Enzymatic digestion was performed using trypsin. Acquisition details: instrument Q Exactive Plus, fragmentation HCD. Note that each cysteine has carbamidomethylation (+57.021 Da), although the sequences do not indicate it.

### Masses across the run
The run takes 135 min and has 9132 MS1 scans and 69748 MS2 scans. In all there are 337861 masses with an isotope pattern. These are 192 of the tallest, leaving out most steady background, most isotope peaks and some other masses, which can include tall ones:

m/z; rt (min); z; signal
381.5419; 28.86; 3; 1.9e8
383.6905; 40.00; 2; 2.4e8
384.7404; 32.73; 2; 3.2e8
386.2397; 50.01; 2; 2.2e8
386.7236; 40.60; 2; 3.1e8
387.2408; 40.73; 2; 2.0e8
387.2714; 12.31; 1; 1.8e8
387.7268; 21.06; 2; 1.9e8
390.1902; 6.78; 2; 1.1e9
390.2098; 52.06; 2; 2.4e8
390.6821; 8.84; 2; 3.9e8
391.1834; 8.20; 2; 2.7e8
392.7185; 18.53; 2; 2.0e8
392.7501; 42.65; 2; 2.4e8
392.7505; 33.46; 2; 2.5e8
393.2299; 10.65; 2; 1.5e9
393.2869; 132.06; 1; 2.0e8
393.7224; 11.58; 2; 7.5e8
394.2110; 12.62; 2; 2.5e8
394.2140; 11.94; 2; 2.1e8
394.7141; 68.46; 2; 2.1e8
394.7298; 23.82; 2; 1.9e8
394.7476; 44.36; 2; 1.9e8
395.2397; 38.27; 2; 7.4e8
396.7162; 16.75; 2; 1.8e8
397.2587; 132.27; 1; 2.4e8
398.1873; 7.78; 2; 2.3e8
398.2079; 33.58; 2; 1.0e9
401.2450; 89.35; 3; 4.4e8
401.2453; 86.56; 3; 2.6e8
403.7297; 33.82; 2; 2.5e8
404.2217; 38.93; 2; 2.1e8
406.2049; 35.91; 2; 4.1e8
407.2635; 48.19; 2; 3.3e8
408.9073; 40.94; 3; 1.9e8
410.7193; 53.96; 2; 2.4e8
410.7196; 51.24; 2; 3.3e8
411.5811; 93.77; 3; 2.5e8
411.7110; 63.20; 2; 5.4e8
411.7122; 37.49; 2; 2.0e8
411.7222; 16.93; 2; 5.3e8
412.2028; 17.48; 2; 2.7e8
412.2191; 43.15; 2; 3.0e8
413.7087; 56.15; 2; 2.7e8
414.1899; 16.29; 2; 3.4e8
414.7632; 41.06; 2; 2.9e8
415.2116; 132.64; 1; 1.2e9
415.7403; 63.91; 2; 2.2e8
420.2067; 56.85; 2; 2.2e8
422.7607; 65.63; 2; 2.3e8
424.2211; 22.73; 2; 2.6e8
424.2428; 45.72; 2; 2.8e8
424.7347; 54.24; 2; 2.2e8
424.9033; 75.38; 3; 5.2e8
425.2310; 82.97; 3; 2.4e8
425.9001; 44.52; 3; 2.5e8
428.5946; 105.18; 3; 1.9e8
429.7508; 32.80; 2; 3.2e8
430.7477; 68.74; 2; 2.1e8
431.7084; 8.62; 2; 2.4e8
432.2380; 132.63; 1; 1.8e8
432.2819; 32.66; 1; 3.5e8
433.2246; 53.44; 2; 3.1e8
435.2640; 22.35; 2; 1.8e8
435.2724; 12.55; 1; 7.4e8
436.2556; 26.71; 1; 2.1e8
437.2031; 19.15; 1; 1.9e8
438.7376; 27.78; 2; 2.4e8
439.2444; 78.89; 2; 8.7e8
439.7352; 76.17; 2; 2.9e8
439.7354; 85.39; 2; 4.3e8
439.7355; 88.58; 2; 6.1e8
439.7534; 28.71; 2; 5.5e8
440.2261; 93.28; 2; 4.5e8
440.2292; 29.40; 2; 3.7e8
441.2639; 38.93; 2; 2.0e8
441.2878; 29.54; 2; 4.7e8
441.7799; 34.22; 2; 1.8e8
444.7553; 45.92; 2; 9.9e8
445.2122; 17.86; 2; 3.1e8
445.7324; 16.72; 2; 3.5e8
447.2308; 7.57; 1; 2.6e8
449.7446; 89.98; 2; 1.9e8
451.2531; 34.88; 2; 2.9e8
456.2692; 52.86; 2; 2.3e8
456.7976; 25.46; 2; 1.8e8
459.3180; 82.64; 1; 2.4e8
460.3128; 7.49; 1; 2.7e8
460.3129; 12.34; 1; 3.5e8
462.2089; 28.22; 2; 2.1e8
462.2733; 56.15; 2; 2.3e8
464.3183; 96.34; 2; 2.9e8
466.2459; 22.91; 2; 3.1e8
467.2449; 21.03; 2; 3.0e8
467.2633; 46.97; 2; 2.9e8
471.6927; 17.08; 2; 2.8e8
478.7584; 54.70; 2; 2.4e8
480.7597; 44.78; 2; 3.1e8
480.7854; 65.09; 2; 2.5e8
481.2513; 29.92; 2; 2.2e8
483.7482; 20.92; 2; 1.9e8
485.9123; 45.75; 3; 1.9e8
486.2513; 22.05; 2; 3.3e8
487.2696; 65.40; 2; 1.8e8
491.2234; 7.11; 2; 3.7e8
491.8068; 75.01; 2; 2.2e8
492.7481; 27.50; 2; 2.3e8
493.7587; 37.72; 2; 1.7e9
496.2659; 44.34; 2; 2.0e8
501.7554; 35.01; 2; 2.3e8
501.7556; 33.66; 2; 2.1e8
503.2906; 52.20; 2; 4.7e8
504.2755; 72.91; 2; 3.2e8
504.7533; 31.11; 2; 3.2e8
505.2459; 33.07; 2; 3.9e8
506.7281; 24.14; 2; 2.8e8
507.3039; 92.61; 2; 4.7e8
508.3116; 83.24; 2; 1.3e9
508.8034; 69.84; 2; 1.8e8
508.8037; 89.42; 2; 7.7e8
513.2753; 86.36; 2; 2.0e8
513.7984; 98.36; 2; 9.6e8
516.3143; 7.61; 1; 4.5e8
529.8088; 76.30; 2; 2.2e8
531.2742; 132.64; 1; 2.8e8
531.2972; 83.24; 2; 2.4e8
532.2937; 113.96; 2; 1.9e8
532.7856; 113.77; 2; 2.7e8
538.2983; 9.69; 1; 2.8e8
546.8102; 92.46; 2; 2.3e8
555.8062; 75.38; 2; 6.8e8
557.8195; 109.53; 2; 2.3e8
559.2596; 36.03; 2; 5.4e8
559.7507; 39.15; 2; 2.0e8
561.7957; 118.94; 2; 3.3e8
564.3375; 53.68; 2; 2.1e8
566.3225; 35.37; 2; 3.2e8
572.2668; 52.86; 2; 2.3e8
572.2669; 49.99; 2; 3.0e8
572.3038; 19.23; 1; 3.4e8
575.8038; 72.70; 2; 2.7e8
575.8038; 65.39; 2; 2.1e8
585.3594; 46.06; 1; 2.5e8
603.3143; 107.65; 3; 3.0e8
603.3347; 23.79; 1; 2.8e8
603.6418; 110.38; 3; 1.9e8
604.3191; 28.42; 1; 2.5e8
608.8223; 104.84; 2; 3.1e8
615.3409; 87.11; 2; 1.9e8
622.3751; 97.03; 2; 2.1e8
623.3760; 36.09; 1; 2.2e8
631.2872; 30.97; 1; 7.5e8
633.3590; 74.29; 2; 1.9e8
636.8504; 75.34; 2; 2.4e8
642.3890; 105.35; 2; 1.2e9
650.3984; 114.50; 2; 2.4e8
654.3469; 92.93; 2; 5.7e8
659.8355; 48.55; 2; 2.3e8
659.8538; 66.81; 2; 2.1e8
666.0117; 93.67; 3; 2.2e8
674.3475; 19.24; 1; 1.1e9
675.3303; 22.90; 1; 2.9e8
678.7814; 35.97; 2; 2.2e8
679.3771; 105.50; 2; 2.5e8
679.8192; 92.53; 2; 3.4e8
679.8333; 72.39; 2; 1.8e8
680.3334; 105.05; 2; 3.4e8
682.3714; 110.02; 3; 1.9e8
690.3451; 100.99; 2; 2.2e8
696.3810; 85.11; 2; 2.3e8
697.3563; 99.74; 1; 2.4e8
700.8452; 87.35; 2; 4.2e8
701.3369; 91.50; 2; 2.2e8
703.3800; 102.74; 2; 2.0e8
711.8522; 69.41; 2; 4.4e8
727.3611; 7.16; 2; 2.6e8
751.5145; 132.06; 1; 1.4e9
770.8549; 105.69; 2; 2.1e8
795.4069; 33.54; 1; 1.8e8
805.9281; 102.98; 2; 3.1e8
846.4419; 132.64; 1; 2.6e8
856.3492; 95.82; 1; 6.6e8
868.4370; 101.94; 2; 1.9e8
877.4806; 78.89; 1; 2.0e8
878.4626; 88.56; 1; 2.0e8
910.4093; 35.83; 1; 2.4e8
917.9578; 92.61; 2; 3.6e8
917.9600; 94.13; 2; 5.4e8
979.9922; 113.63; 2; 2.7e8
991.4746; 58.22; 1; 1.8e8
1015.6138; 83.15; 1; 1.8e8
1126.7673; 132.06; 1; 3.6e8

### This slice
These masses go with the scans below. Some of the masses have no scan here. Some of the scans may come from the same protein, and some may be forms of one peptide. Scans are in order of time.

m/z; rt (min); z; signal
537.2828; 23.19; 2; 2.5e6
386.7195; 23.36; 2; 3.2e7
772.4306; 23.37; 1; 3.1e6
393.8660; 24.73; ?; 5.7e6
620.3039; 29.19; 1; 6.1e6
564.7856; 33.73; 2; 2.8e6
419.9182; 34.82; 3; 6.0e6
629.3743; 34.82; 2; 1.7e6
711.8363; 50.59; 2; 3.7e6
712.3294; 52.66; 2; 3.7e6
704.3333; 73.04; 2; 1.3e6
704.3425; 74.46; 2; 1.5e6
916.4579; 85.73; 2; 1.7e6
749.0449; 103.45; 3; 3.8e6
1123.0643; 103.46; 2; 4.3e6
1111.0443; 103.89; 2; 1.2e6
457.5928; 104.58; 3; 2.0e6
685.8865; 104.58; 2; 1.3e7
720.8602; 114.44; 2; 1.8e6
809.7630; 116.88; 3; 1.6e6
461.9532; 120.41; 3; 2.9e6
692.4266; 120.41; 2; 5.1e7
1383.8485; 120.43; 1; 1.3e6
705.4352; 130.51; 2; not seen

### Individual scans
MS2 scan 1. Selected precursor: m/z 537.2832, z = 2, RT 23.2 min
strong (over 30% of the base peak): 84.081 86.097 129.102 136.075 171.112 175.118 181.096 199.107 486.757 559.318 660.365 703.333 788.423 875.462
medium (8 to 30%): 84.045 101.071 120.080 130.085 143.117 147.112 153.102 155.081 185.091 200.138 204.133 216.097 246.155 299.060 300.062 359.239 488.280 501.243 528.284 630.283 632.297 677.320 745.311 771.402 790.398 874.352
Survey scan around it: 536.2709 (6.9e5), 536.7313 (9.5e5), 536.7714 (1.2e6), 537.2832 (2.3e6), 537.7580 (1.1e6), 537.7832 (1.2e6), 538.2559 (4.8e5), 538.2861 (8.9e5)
Match: TPSQTAEIAR
Match confidence: 99%
Labelled peaks: 175.118 (y1+) | 246.155 (y2+) | 359.239 (y3+) | 488.280 (y4+) | 559.318 (y5+) | 660.365 (y6+) | 788.423 (y7+) | 875.462 (y8+) | 486.757 (y9++) | 199.107 (b2+) | 771.402 (y7-NH3+) | 181.096 (b2-H2O+) | 171.112 (a2+) | 185.091 (int PS) | 216.097 (int SQ) | 84.045 (imm(E-H2O)) | 86.097 (imm(L/I)) | 101.071 (imm(Q))

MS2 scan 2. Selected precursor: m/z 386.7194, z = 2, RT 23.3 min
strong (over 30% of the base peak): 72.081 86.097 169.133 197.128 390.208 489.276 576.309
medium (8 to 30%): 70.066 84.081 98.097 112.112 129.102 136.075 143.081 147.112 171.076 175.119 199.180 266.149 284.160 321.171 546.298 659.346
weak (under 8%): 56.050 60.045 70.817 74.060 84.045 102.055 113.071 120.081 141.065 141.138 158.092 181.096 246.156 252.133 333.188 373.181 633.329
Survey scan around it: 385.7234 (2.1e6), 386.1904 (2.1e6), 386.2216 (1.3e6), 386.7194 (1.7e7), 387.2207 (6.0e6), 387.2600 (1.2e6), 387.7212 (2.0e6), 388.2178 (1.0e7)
Match: [+26.0157]-LGSVGSAR
Match confidence: 85%
Also possible: other (15%)
Labelled peaks: 175.119 (y1+) | 246.156 (y2+) | 333.188 (y3+) | 390.208 (y4+) | 489.276 (y5+) | 576.309 (y6+) | 633.329 (y7+) | 197.128 (b2+) | 284.160 (b3+) | 158.092 (y1-NH3+) | 373.181 (y4-NH3+) | 266.149 (b3-H2O+) | 112.112 (a1+) | 169.133 (a2+) | 60.045 (imm(S)) | 72.081 (imm(V)) | 86.097 (imm(L/I))

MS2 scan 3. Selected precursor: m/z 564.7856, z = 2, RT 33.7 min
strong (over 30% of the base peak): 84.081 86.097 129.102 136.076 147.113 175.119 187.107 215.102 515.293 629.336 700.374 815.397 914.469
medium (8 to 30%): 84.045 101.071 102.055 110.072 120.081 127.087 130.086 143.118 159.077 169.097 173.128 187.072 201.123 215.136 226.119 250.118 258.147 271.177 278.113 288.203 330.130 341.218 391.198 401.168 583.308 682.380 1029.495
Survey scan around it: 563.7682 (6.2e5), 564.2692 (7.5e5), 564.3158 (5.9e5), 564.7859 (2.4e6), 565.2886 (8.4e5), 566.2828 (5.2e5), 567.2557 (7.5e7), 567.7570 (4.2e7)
Match: VDVDANPATAR
Match confidence: 99%
Labelled peaks: 175.119 (y1+) | 515.293 (y5+) | 258.147 (y5++) | 629.336 (y6+) | 700.374 (y7+) | 815.397 (y8+) | 914.469 (y9+) | 1029.495 (y10+) | 215.102 (b2+) | 187.107 (a2+) | 159.077 (int DA-CO) | 169.097 (int PA) | 187.072 (int DA) | 330.130 (int DVD) | 401.168 (int DVDA)

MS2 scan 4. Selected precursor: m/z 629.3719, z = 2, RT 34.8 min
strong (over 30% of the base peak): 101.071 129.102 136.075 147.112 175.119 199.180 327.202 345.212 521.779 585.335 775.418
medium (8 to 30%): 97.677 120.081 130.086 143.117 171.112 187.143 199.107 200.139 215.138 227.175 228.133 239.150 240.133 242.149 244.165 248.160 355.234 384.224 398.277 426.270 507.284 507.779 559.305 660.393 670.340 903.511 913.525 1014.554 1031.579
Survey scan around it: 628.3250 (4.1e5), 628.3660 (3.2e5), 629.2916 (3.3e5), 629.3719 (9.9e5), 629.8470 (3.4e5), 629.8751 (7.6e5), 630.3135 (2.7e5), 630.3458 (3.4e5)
Match: LIQKN[+0.9840]TTIPTK
Match confidence: 99%
Labelled peaks: 147.112 (y1+) | 248.160 (y2+) | 345.212 (y3+) | 660.393 (y6+) | 775.418 (y7+) | 903.511 (y8+) | 1031.579 (y9+) | 227.175 (b2+) | 355.234 (b3+) | 913.525 (b8+) | 129.102 (y1-H2O+) | 130.086 (y1-NH3+) | 327.202 (y3-H2O+) | 507.284 (y9-H2O++) | 507.779 (y9-NH3++) | 199.180 (a2+) | 171.112 (int PT-CO) | 187.143 (int TI-CO) | 199.107 (int PT) | 215.138 (int TI) | 242.149 (int IQ) | 101.071 (imm(Q))

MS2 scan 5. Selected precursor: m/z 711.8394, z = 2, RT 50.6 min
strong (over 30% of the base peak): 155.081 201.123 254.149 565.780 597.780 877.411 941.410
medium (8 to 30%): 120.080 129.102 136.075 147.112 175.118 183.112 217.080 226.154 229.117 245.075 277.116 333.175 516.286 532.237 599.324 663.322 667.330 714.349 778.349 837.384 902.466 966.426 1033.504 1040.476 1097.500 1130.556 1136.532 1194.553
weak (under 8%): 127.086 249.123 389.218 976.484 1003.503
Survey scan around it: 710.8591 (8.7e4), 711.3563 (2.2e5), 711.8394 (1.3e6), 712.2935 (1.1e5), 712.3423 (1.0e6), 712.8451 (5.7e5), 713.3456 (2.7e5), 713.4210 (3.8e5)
Match: EVPGVYDM[+15.9949]GNAVR
Match confidence: 99%
Labelled peaks: 175.118 (y1+) | 516.286 (y5+) | 663.322 (y6+) | 778.349 (y7+) | 941.410 (y8+) | 1040.476 (y9+) | 1097.500 (y10+) | 1194.553 (y11+) | 597.780 (y11++) | 229.117 (b2+) | 599.324 (y6-CH4SO+) | 714.349 (y7-CH4SO+) | 877.411 (y8-CH4SO+) | 976.484 (y9-CH4SO+) | 1033.504 (y10-CH4SO+) | 1130.556 (y11-CH4SO+) | 565.780 (y11-CH4SO++) | 201.123 (a2+) | 127.086 (int PG-CO) | 155.081 (int PG) | 254.149 (int VPG) | 532.237 (int PGVYD) | 136.075 (imm(Y))

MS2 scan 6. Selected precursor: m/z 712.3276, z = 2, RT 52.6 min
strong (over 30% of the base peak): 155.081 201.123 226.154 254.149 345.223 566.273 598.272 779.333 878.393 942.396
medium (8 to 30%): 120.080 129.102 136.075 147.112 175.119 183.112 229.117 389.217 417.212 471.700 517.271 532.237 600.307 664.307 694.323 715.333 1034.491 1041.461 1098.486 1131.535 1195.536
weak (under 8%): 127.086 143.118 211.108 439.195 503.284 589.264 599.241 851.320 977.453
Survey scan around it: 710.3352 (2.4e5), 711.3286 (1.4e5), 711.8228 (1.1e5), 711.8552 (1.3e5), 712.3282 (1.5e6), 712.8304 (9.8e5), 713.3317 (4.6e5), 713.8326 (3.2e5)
Relative to scan 5, the neutral mass is about 0.98 Da heavier. The peaks in common include scan 5's b2+ and y1+. Moved by the same mass: that scan's y5+ to 517.271, y6+ to 664.307, y7+ to 779.333, y8+ to 942.396, y9+ to 1041.461.
Match: EVPGVYDM[+15.9949]GN[+0.9840]AVR
Match confidence: 98%
Labelled peaks: 175.119 (y1+) | 345.223 (y3+) | 517.271 (y5+) | 664.307 (y6+) | 779.333 (y7+) | 942.396 (y8+) | 471.700 (y8++) | 1041.461 (y9+) | 1098.486 (y10+) | 1195.536 (y11+) | 598.272 (y11++) | 229.117 (b2+) | 600.307 (y6-CH4SO+) | 715.333 (y7-CH4SO+) | 878.393 (y8-CH4SO+) | 1034.491 (y10-CH4SO+) | 1131.535 (y11-CH4SO+) | 566.273 (y11-CH4SO++) | 589.264 (y11-H2O++) | 211.108 (b2-H2O+) | 201.123 (a2+) | 127.086 (int PG-CO) | 155.081 (int PG) | 254.149 (int VPG) | 417.212 (int PGVY) | 532.237 (int PGVYD) | 136.075 (imm(Y))

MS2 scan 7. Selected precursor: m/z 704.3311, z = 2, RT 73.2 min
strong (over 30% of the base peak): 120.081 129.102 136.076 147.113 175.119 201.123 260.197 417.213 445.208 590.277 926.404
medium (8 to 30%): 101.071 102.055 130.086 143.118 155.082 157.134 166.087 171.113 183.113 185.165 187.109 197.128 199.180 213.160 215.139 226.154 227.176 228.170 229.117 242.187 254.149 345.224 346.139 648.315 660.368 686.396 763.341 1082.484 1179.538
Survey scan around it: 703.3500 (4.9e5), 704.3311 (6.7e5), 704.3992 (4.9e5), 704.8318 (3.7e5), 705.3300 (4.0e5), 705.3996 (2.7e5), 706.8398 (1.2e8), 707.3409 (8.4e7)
Against scan 6, the neutral mass is about 15.99 Da lighter. Shared peaks include scan 6's b2+, y1+ and y3+. Moved by the same mass: scan 6's y6+ to 648.315, y7+ to 763.341, y8+ to 926.404, y10+ to 1082.484, y11+ to 1179.538.
Match: EVPGVYDMGN[+0.9840]AVR
Match confidence: 95%
Labelled peaks: 175.119 (y1+) | 345.224 (y3+) | 648.315 (y6+) | 763.341 (y7+) | 926.404 (y8+) | 1082.484 (y10+) | 1179.538 (y11+) | 590.277 (y11++) | 229.117 (b2+) | 102.055 (a1+) | 201.123 (a2+) | 254.149 (int VPG) | 417.213 (int PGVY) | 136.076 (imm(Y))

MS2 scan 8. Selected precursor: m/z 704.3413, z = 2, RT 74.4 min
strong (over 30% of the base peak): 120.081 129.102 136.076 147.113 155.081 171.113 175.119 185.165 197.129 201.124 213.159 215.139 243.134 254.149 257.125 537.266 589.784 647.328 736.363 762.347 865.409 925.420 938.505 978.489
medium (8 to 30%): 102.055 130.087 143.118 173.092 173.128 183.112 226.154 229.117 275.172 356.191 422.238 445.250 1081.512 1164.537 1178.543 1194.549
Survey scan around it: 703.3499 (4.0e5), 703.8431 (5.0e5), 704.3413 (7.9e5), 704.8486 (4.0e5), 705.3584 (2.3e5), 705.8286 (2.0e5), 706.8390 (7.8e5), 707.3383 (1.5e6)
Match: EVPGVYDMGNAVR at M+1
Match confidence: 99%
Labelled peaks: 175.119 (y1+) | 647.328 (y6+) | 762.347 (y7+) | 925.420 (y8+) | 1081.512 (y10+) | 1178.543 (y11+) | 589.784 (y11++) | 229.117 (b2+) | 102.055 (a1+) | 201.124 (a2+) | 254.149 (int VPG) | 136.076 (imm(Y))

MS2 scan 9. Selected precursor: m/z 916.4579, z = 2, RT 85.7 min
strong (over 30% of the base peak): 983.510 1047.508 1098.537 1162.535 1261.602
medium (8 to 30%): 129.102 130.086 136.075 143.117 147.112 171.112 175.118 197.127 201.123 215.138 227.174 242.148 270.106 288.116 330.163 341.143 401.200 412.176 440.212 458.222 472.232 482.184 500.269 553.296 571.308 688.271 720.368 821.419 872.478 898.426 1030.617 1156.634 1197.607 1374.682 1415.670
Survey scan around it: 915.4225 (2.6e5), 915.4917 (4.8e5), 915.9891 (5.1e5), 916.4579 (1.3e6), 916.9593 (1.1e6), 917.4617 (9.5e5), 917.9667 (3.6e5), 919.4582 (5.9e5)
Match: AVATDIVDPETGEIVM[+15.9949]R
Match confidence: 99%
Labelled peaks: 175.118 (y1+) | 720.368 (y6+) | 821.419 (y7+) | 1047.508 (y9+) | 1162.535 (y10+) | 1261.602 (y11+) | 1374.682 (y12+) | 171.112 (b2+) | 242.148 (b3+) | 458.222 (b5+) | 571.308 (b6+) | 983.510 (y9-CH4SO+) | 1098.537 (y10-CH4SO+) | 1197.607 (y11-CH4SO+) | 440.212 (b5-H2O+) | 553.296 (b6-H2O+) | 143.117 (a2+) | 270.106 (int ATD-H2O) | 288.116 (int ATD) | 330.163 (int TDI) | 401.200 (int ATDI)

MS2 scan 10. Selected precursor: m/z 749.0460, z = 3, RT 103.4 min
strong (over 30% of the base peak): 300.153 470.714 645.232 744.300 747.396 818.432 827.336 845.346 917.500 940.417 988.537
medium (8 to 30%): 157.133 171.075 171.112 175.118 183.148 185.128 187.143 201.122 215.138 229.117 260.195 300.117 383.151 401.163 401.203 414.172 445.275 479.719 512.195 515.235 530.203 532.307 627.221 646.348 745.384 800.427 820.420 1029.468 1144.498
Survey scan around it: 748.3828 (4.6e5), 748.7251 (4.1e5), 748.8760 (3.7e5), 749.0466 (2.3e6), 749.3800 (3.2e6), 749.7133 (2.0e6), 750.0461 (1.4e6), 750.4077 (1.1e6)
Match: [+26.0157]-SGETEDVTIADLAVATNSGQIK
Match confidence: 90%
Labelled peaks: 260.195 (y2+) | 445.275 (y4+) | 532.307 (y5+) | 646.348 (y6+) | 747.396 (y7+) | 818.432 (y8+) | 917.500 (y9+) | 988.537 (y10+) | 171.075 (b2+) | 300.117 (b3+) | 401.163 (b4+) | 530.203 (b5+) | 645.232 (b6+) | 744.300 (b7+) | 845.346 (b8+) | 1029.468 (b10+) | 1144.498 (b11+) | 800.427 (y8-H2O+) | 401.203 (y8-NH3++) | 383.151 (b4-H2O+) | 512.195 (b5-H2O+) | 627.221 (b6-H2O+) | 827.336 (b8-H2O+) | 940.417 (b9-H2O+) | 157.133 (int IA-CO) | 171.112 (int AV) | 185.128 (int IA) | 187.143 (int TI-CO) | 201.122 (int VT) | 215.138 (int TI) | 229.117 (int DL) | 300.153 (int IAD)

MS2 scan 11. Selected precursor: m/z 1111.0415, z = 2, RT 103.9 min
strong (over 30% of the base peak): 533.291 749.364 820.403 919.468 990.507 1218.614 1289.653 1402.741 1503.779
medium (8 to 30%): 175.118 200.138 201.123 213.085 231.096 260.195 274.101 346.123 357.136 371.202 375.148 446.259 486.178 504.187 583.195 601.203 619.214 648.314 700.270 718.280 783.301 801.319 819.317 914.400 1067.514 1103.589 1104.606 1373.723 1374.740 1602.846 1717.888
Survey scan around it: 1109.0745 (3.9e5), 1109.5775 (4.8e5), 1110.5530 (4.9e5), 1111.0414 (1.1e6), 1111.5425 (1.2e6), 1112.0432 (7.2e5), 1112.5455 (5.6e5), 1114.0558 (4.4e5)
Match: SGETEDVTIADLAVATN[+0.9840]SGQ[+0.9840]IK
Match confidence: 99%
Labelled peaks: 260.195 (y2+) | 446.259 (y4+) | 533.291 (y5+) | 648.314 (y6+) | 749.364 (y7+) | 820.403 (y8+) | 919.468 (y9+) | 990.507 (y10+) | 1103.589 (y11+) | 1218.614 (y12+) | 1289.653 (y13+) | 1402.741 (y14+) | 1503.779 (y15+) | 1602.846 (y16+) | 1717.888 (y17+) | 1067.514 (y21++) | 274.101 (b3+) | 375.148 (b4+) | 504.187 (b5+) | 619.214 (b6+) | 718.280 (b7+) | 357.136 (b4-H2O+) | 486.178 (b5-H2O+) | 601.203 (b6-H2O+) | 700.270 (b7-H2O+) | 801.319 (b8-H2O+) | 914.400 (b9-H2O+) | 201.123 (int VT) | 213.085 (int ET-H2O) | 231.096 (int ET) | 346.123 (int TED)

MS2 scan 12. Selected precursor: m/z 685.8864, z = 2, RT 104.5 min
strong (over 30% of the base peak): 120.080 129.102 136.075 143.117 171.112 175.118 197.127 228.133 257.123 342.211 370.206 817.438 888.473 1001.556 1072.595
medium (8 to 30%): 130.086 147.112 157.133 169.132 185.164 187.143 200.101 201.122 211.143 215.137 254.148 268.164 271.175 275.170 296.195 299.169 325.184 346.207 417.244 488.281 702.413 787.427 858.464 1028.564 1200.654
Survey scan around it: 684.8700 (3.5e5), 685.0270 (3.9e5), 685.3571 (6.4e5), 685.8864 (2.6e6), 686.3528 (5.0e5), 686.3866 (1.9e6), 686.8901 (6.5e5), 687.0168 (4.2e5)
Match: GIGAAIADTLAAAGAK
Match confidence: 99%
Labelled peaks: 147.112 (y1+) | 275.170 (y3+) | 346.207 (y4+) | 417.244 (y5+) | 488.281 (y6+) | 702.413 (y8+) | 817.438 (y9+) | 888.473 (y10+) | 1001.556 (y11+) | 1072.595 (y12+) | 1200.654 (y14+) | 171.112 (b2+) | 228.133 (b3+) | 299.169 (b4+) | 370.206 (b5+) | 129.102 (y1-H2O+) | 130.086 (y1-NH3+) | 201.122 (y2-NH3+) | 143.117 (a2+) | 271.175 (a4+) | 342.211 (a5+) | 187.143 (int TL-CO) | 197.127 (int TL-H2O) | 200.101 (int GAA) | 215.137 (int TL)

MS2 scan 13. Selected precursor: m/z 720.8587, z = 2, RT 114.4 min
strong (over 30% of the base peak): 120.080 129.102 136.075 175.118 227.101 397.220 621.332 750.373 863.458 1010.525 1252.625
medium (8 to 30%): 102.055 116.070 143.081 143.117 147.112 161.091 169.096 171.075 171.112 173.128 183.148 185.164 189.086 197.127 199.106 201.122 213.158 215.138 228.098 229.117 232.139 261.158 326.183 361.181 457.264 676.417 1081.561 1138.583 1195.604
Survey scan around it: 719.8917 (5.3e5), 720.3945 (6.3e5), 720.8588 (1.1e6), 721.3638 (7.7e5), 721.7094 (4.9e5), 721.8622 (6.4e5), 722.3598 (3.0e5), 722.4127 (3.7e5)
Match: STGGGAFLEFLEGR
Match confidence: 99%
Labelled peaks: 175.118 (y1+) | 232.139 (y2+) | 361.181 (y3+) | 621.332 (y5+) | 750.373 (y6+) | 863.458 (y7+) | 1010.525 (y8+) | 1081.561 (y9+) | 1138.583 (y10+) | 1195.604 (y11+) | 1252.625 (y12+) | 189.086 (b2+) | 171.075 (b2-H2O+) | 228.098 (b3-H2O+) | 161.091 (a2+) | 261.158 (int FL) | 102.055 (imm(E)) | 120.080 (imm(F))

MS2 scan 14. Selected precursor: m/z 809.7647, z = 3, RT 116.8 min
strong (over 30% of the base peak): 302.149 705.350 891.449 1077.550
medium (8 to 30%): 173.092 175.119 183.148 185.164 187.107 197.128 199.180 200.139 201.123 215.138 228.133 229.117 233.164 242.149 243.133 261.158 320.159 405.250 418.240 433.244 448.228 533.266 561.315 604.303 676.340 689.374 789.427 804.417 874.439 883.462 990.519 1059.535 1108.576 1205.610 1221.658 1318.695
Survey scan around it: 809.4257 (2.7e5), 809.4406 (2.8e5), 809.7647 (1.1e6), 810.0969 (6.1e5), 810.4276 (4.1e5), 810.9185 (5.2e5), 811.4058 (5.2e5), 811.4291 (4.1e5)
Match: ATFIIDPHNVIQSVSVTADSVGR at M+1
Match confidence: 99%
Labelled peaks: 175.119 (y1+) | 418.240 (y4+) | 533.266 (y5+) | 604.303 (y6+) | 705.350 (y7+) | 804.417 (y8+) | 891.449 (y9+) | 990.519 (y10+) | 1077.550 (y11+) | 1205.610 (y12+) | 1318.695 (y13+) | 883.462 (y17++) | 173.092 (b2+) | 320.159 (b3+) | 433.244 (b4+) | 1108.576 (b10+) | 1221.658 (b11+) | 1059.535 (y11-H2O+) | 302.149 (b3-H2O+) | 405.250 (a4+) | 187.107 (int SV) | 201.123 (int VT) | 229.117 (int ID) | 233.164 (int FI-CO) | 242.149 (int IQ) | 261.158 (int FI) | 448.228 (int PHNV) | 561.315 (int PHNVI) | 689.374 (int PHNVIQ)

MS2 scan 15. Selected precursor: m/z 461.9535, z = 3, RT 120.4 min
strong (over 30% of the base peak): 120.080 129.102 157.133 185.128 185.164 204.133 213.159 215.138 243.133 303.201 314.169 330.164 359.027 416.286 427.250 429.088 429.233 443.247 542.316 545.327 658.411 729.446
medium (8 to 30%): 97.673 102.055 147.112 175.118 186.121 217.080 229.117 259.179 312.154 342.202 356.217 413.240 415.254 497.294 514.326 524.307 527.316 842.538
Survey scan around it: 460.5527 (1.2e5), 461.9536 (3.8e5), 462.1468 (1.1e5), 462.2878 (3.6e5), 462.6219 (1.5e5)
Match: VLTDLIALELVGK
Match confidence: 99%
Labelled peaks: 147.112 (y1+) | 204.133 (y2+) | 303.201 (y3+) | 416.286 (y4+) | 545.327 (y5+) | 658.411 (y6+) | 729.446 (y7+) | 842.538 (y8+) | 213.159 (b2+) | 429.233 (b4+) | 542.316 (b5+) | 129.102 (y1-H2O+) | 186.121 (y2-H2O+) | 527.316 (y5-H2O+) | 524.307 (b5-H2O+) | 185.164 (a2+) | 157.133 (int IA-CO) | 185.128 (int IA) | 215.138 (int LT) | 217.080 (int TD) | 229.117 (int DL) | 243.133 (int LE) | 312.154 (int LTD-H2O) | 314.169 (int ALE) | 330.164 (int LTD) | 342.202 (int DLI) | 356.217 (int LEL) | 413.240 (int DLIA) | 443.247 (int LTDL) | 102.055 (imm(E))

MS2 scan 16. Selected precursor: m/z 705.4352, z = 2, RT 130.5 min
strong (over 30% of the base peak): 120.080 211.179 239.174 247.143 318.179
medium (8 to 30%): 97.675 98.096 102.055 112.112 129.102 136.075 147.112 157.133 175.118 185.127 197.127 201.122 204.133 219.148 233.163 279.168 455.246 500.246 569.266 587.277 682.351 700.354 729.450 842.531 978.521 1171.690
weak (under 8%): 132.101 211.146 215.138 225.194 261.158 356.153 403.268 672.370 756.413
Against scan 15, the neutral mass is about 26.02 Da heavier. Shared peaks include scan 15's y1+, y2+, y7+ and y8+. Moved by the same mass: scan 15's b2+ to 239.174, b4+ to 455.246.
Match: [+26.0157]-VLTDLIALELVGK
Match confidence: 85%
Also possible: other (15%)
Labelled peaks: 147.112 (y1+) | 204.133 (y2+) | 729.450 (y7+) | 842.531 (y8+) | 1171.690 (y11+) | 239.174 (b2+) | 455.246 (b4+) | 129.102 (y1-H2O+) | 98.096 (a1+) | 211.179 (a2+) | 102.055 (imm(E))

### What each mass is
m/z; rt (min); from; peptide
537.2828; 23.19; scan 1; TPSQTAEIAR
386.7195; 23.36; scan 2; [+26.0157]-LGSVGSAR
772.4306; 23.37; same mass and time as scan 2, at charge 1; [+26.0157]-LGSVGSAR
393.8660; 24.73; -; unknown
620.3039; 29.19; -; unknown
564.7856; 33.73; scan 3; VDVDANPATAR
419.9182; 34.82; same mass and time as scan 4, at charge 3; LIQKN[+0.9840]TTIPTK
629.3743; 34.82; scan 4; LIQKN[+0.9840]TTIPTK
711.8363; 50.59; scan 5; EVPGVYDM[+15.9949]GNAVR
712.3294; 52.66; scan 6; EVPGVYDM[+15.9949]GN[+0.9840]AVR
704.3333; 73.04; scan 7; EVPGVYDMGN[+0.9840]AVR
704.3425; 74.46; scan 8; EVPGVYDMGNAVR at M+1
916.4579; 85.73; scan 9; AVATDIVDPETGEIVM[+15.9949]R
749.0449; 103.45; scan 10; [+26.0157]-SGETEDVTIADLAVATNSGQIK
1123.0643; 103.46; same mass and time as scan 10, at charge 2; [+26.0157]-SGETEDVTIADLAVATNSGQIK
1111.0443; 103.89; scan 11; SGETEDVTIADLAVATN[+0.9840]SGQ[+0.9840]IK
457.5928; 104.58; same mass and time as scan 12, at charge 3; GIGAAIADTLAAAGAK
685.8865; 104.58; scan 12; GIGAAIADTLAAAGAK
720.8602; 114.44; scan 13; STGGGAFLEFLEGR
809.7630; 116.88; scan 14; ATFIIDPHNVIQSVSVTADSVGR at M+1
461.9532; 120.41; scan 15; VLTDLIALELVGK
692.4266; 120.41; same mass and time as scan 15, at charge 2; VLTDLIALELVGK
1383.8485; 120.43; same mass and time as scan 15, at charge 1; VLTDLIALELVGK
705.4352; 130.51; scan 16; [+26.0157]-VLTDLIALELVGK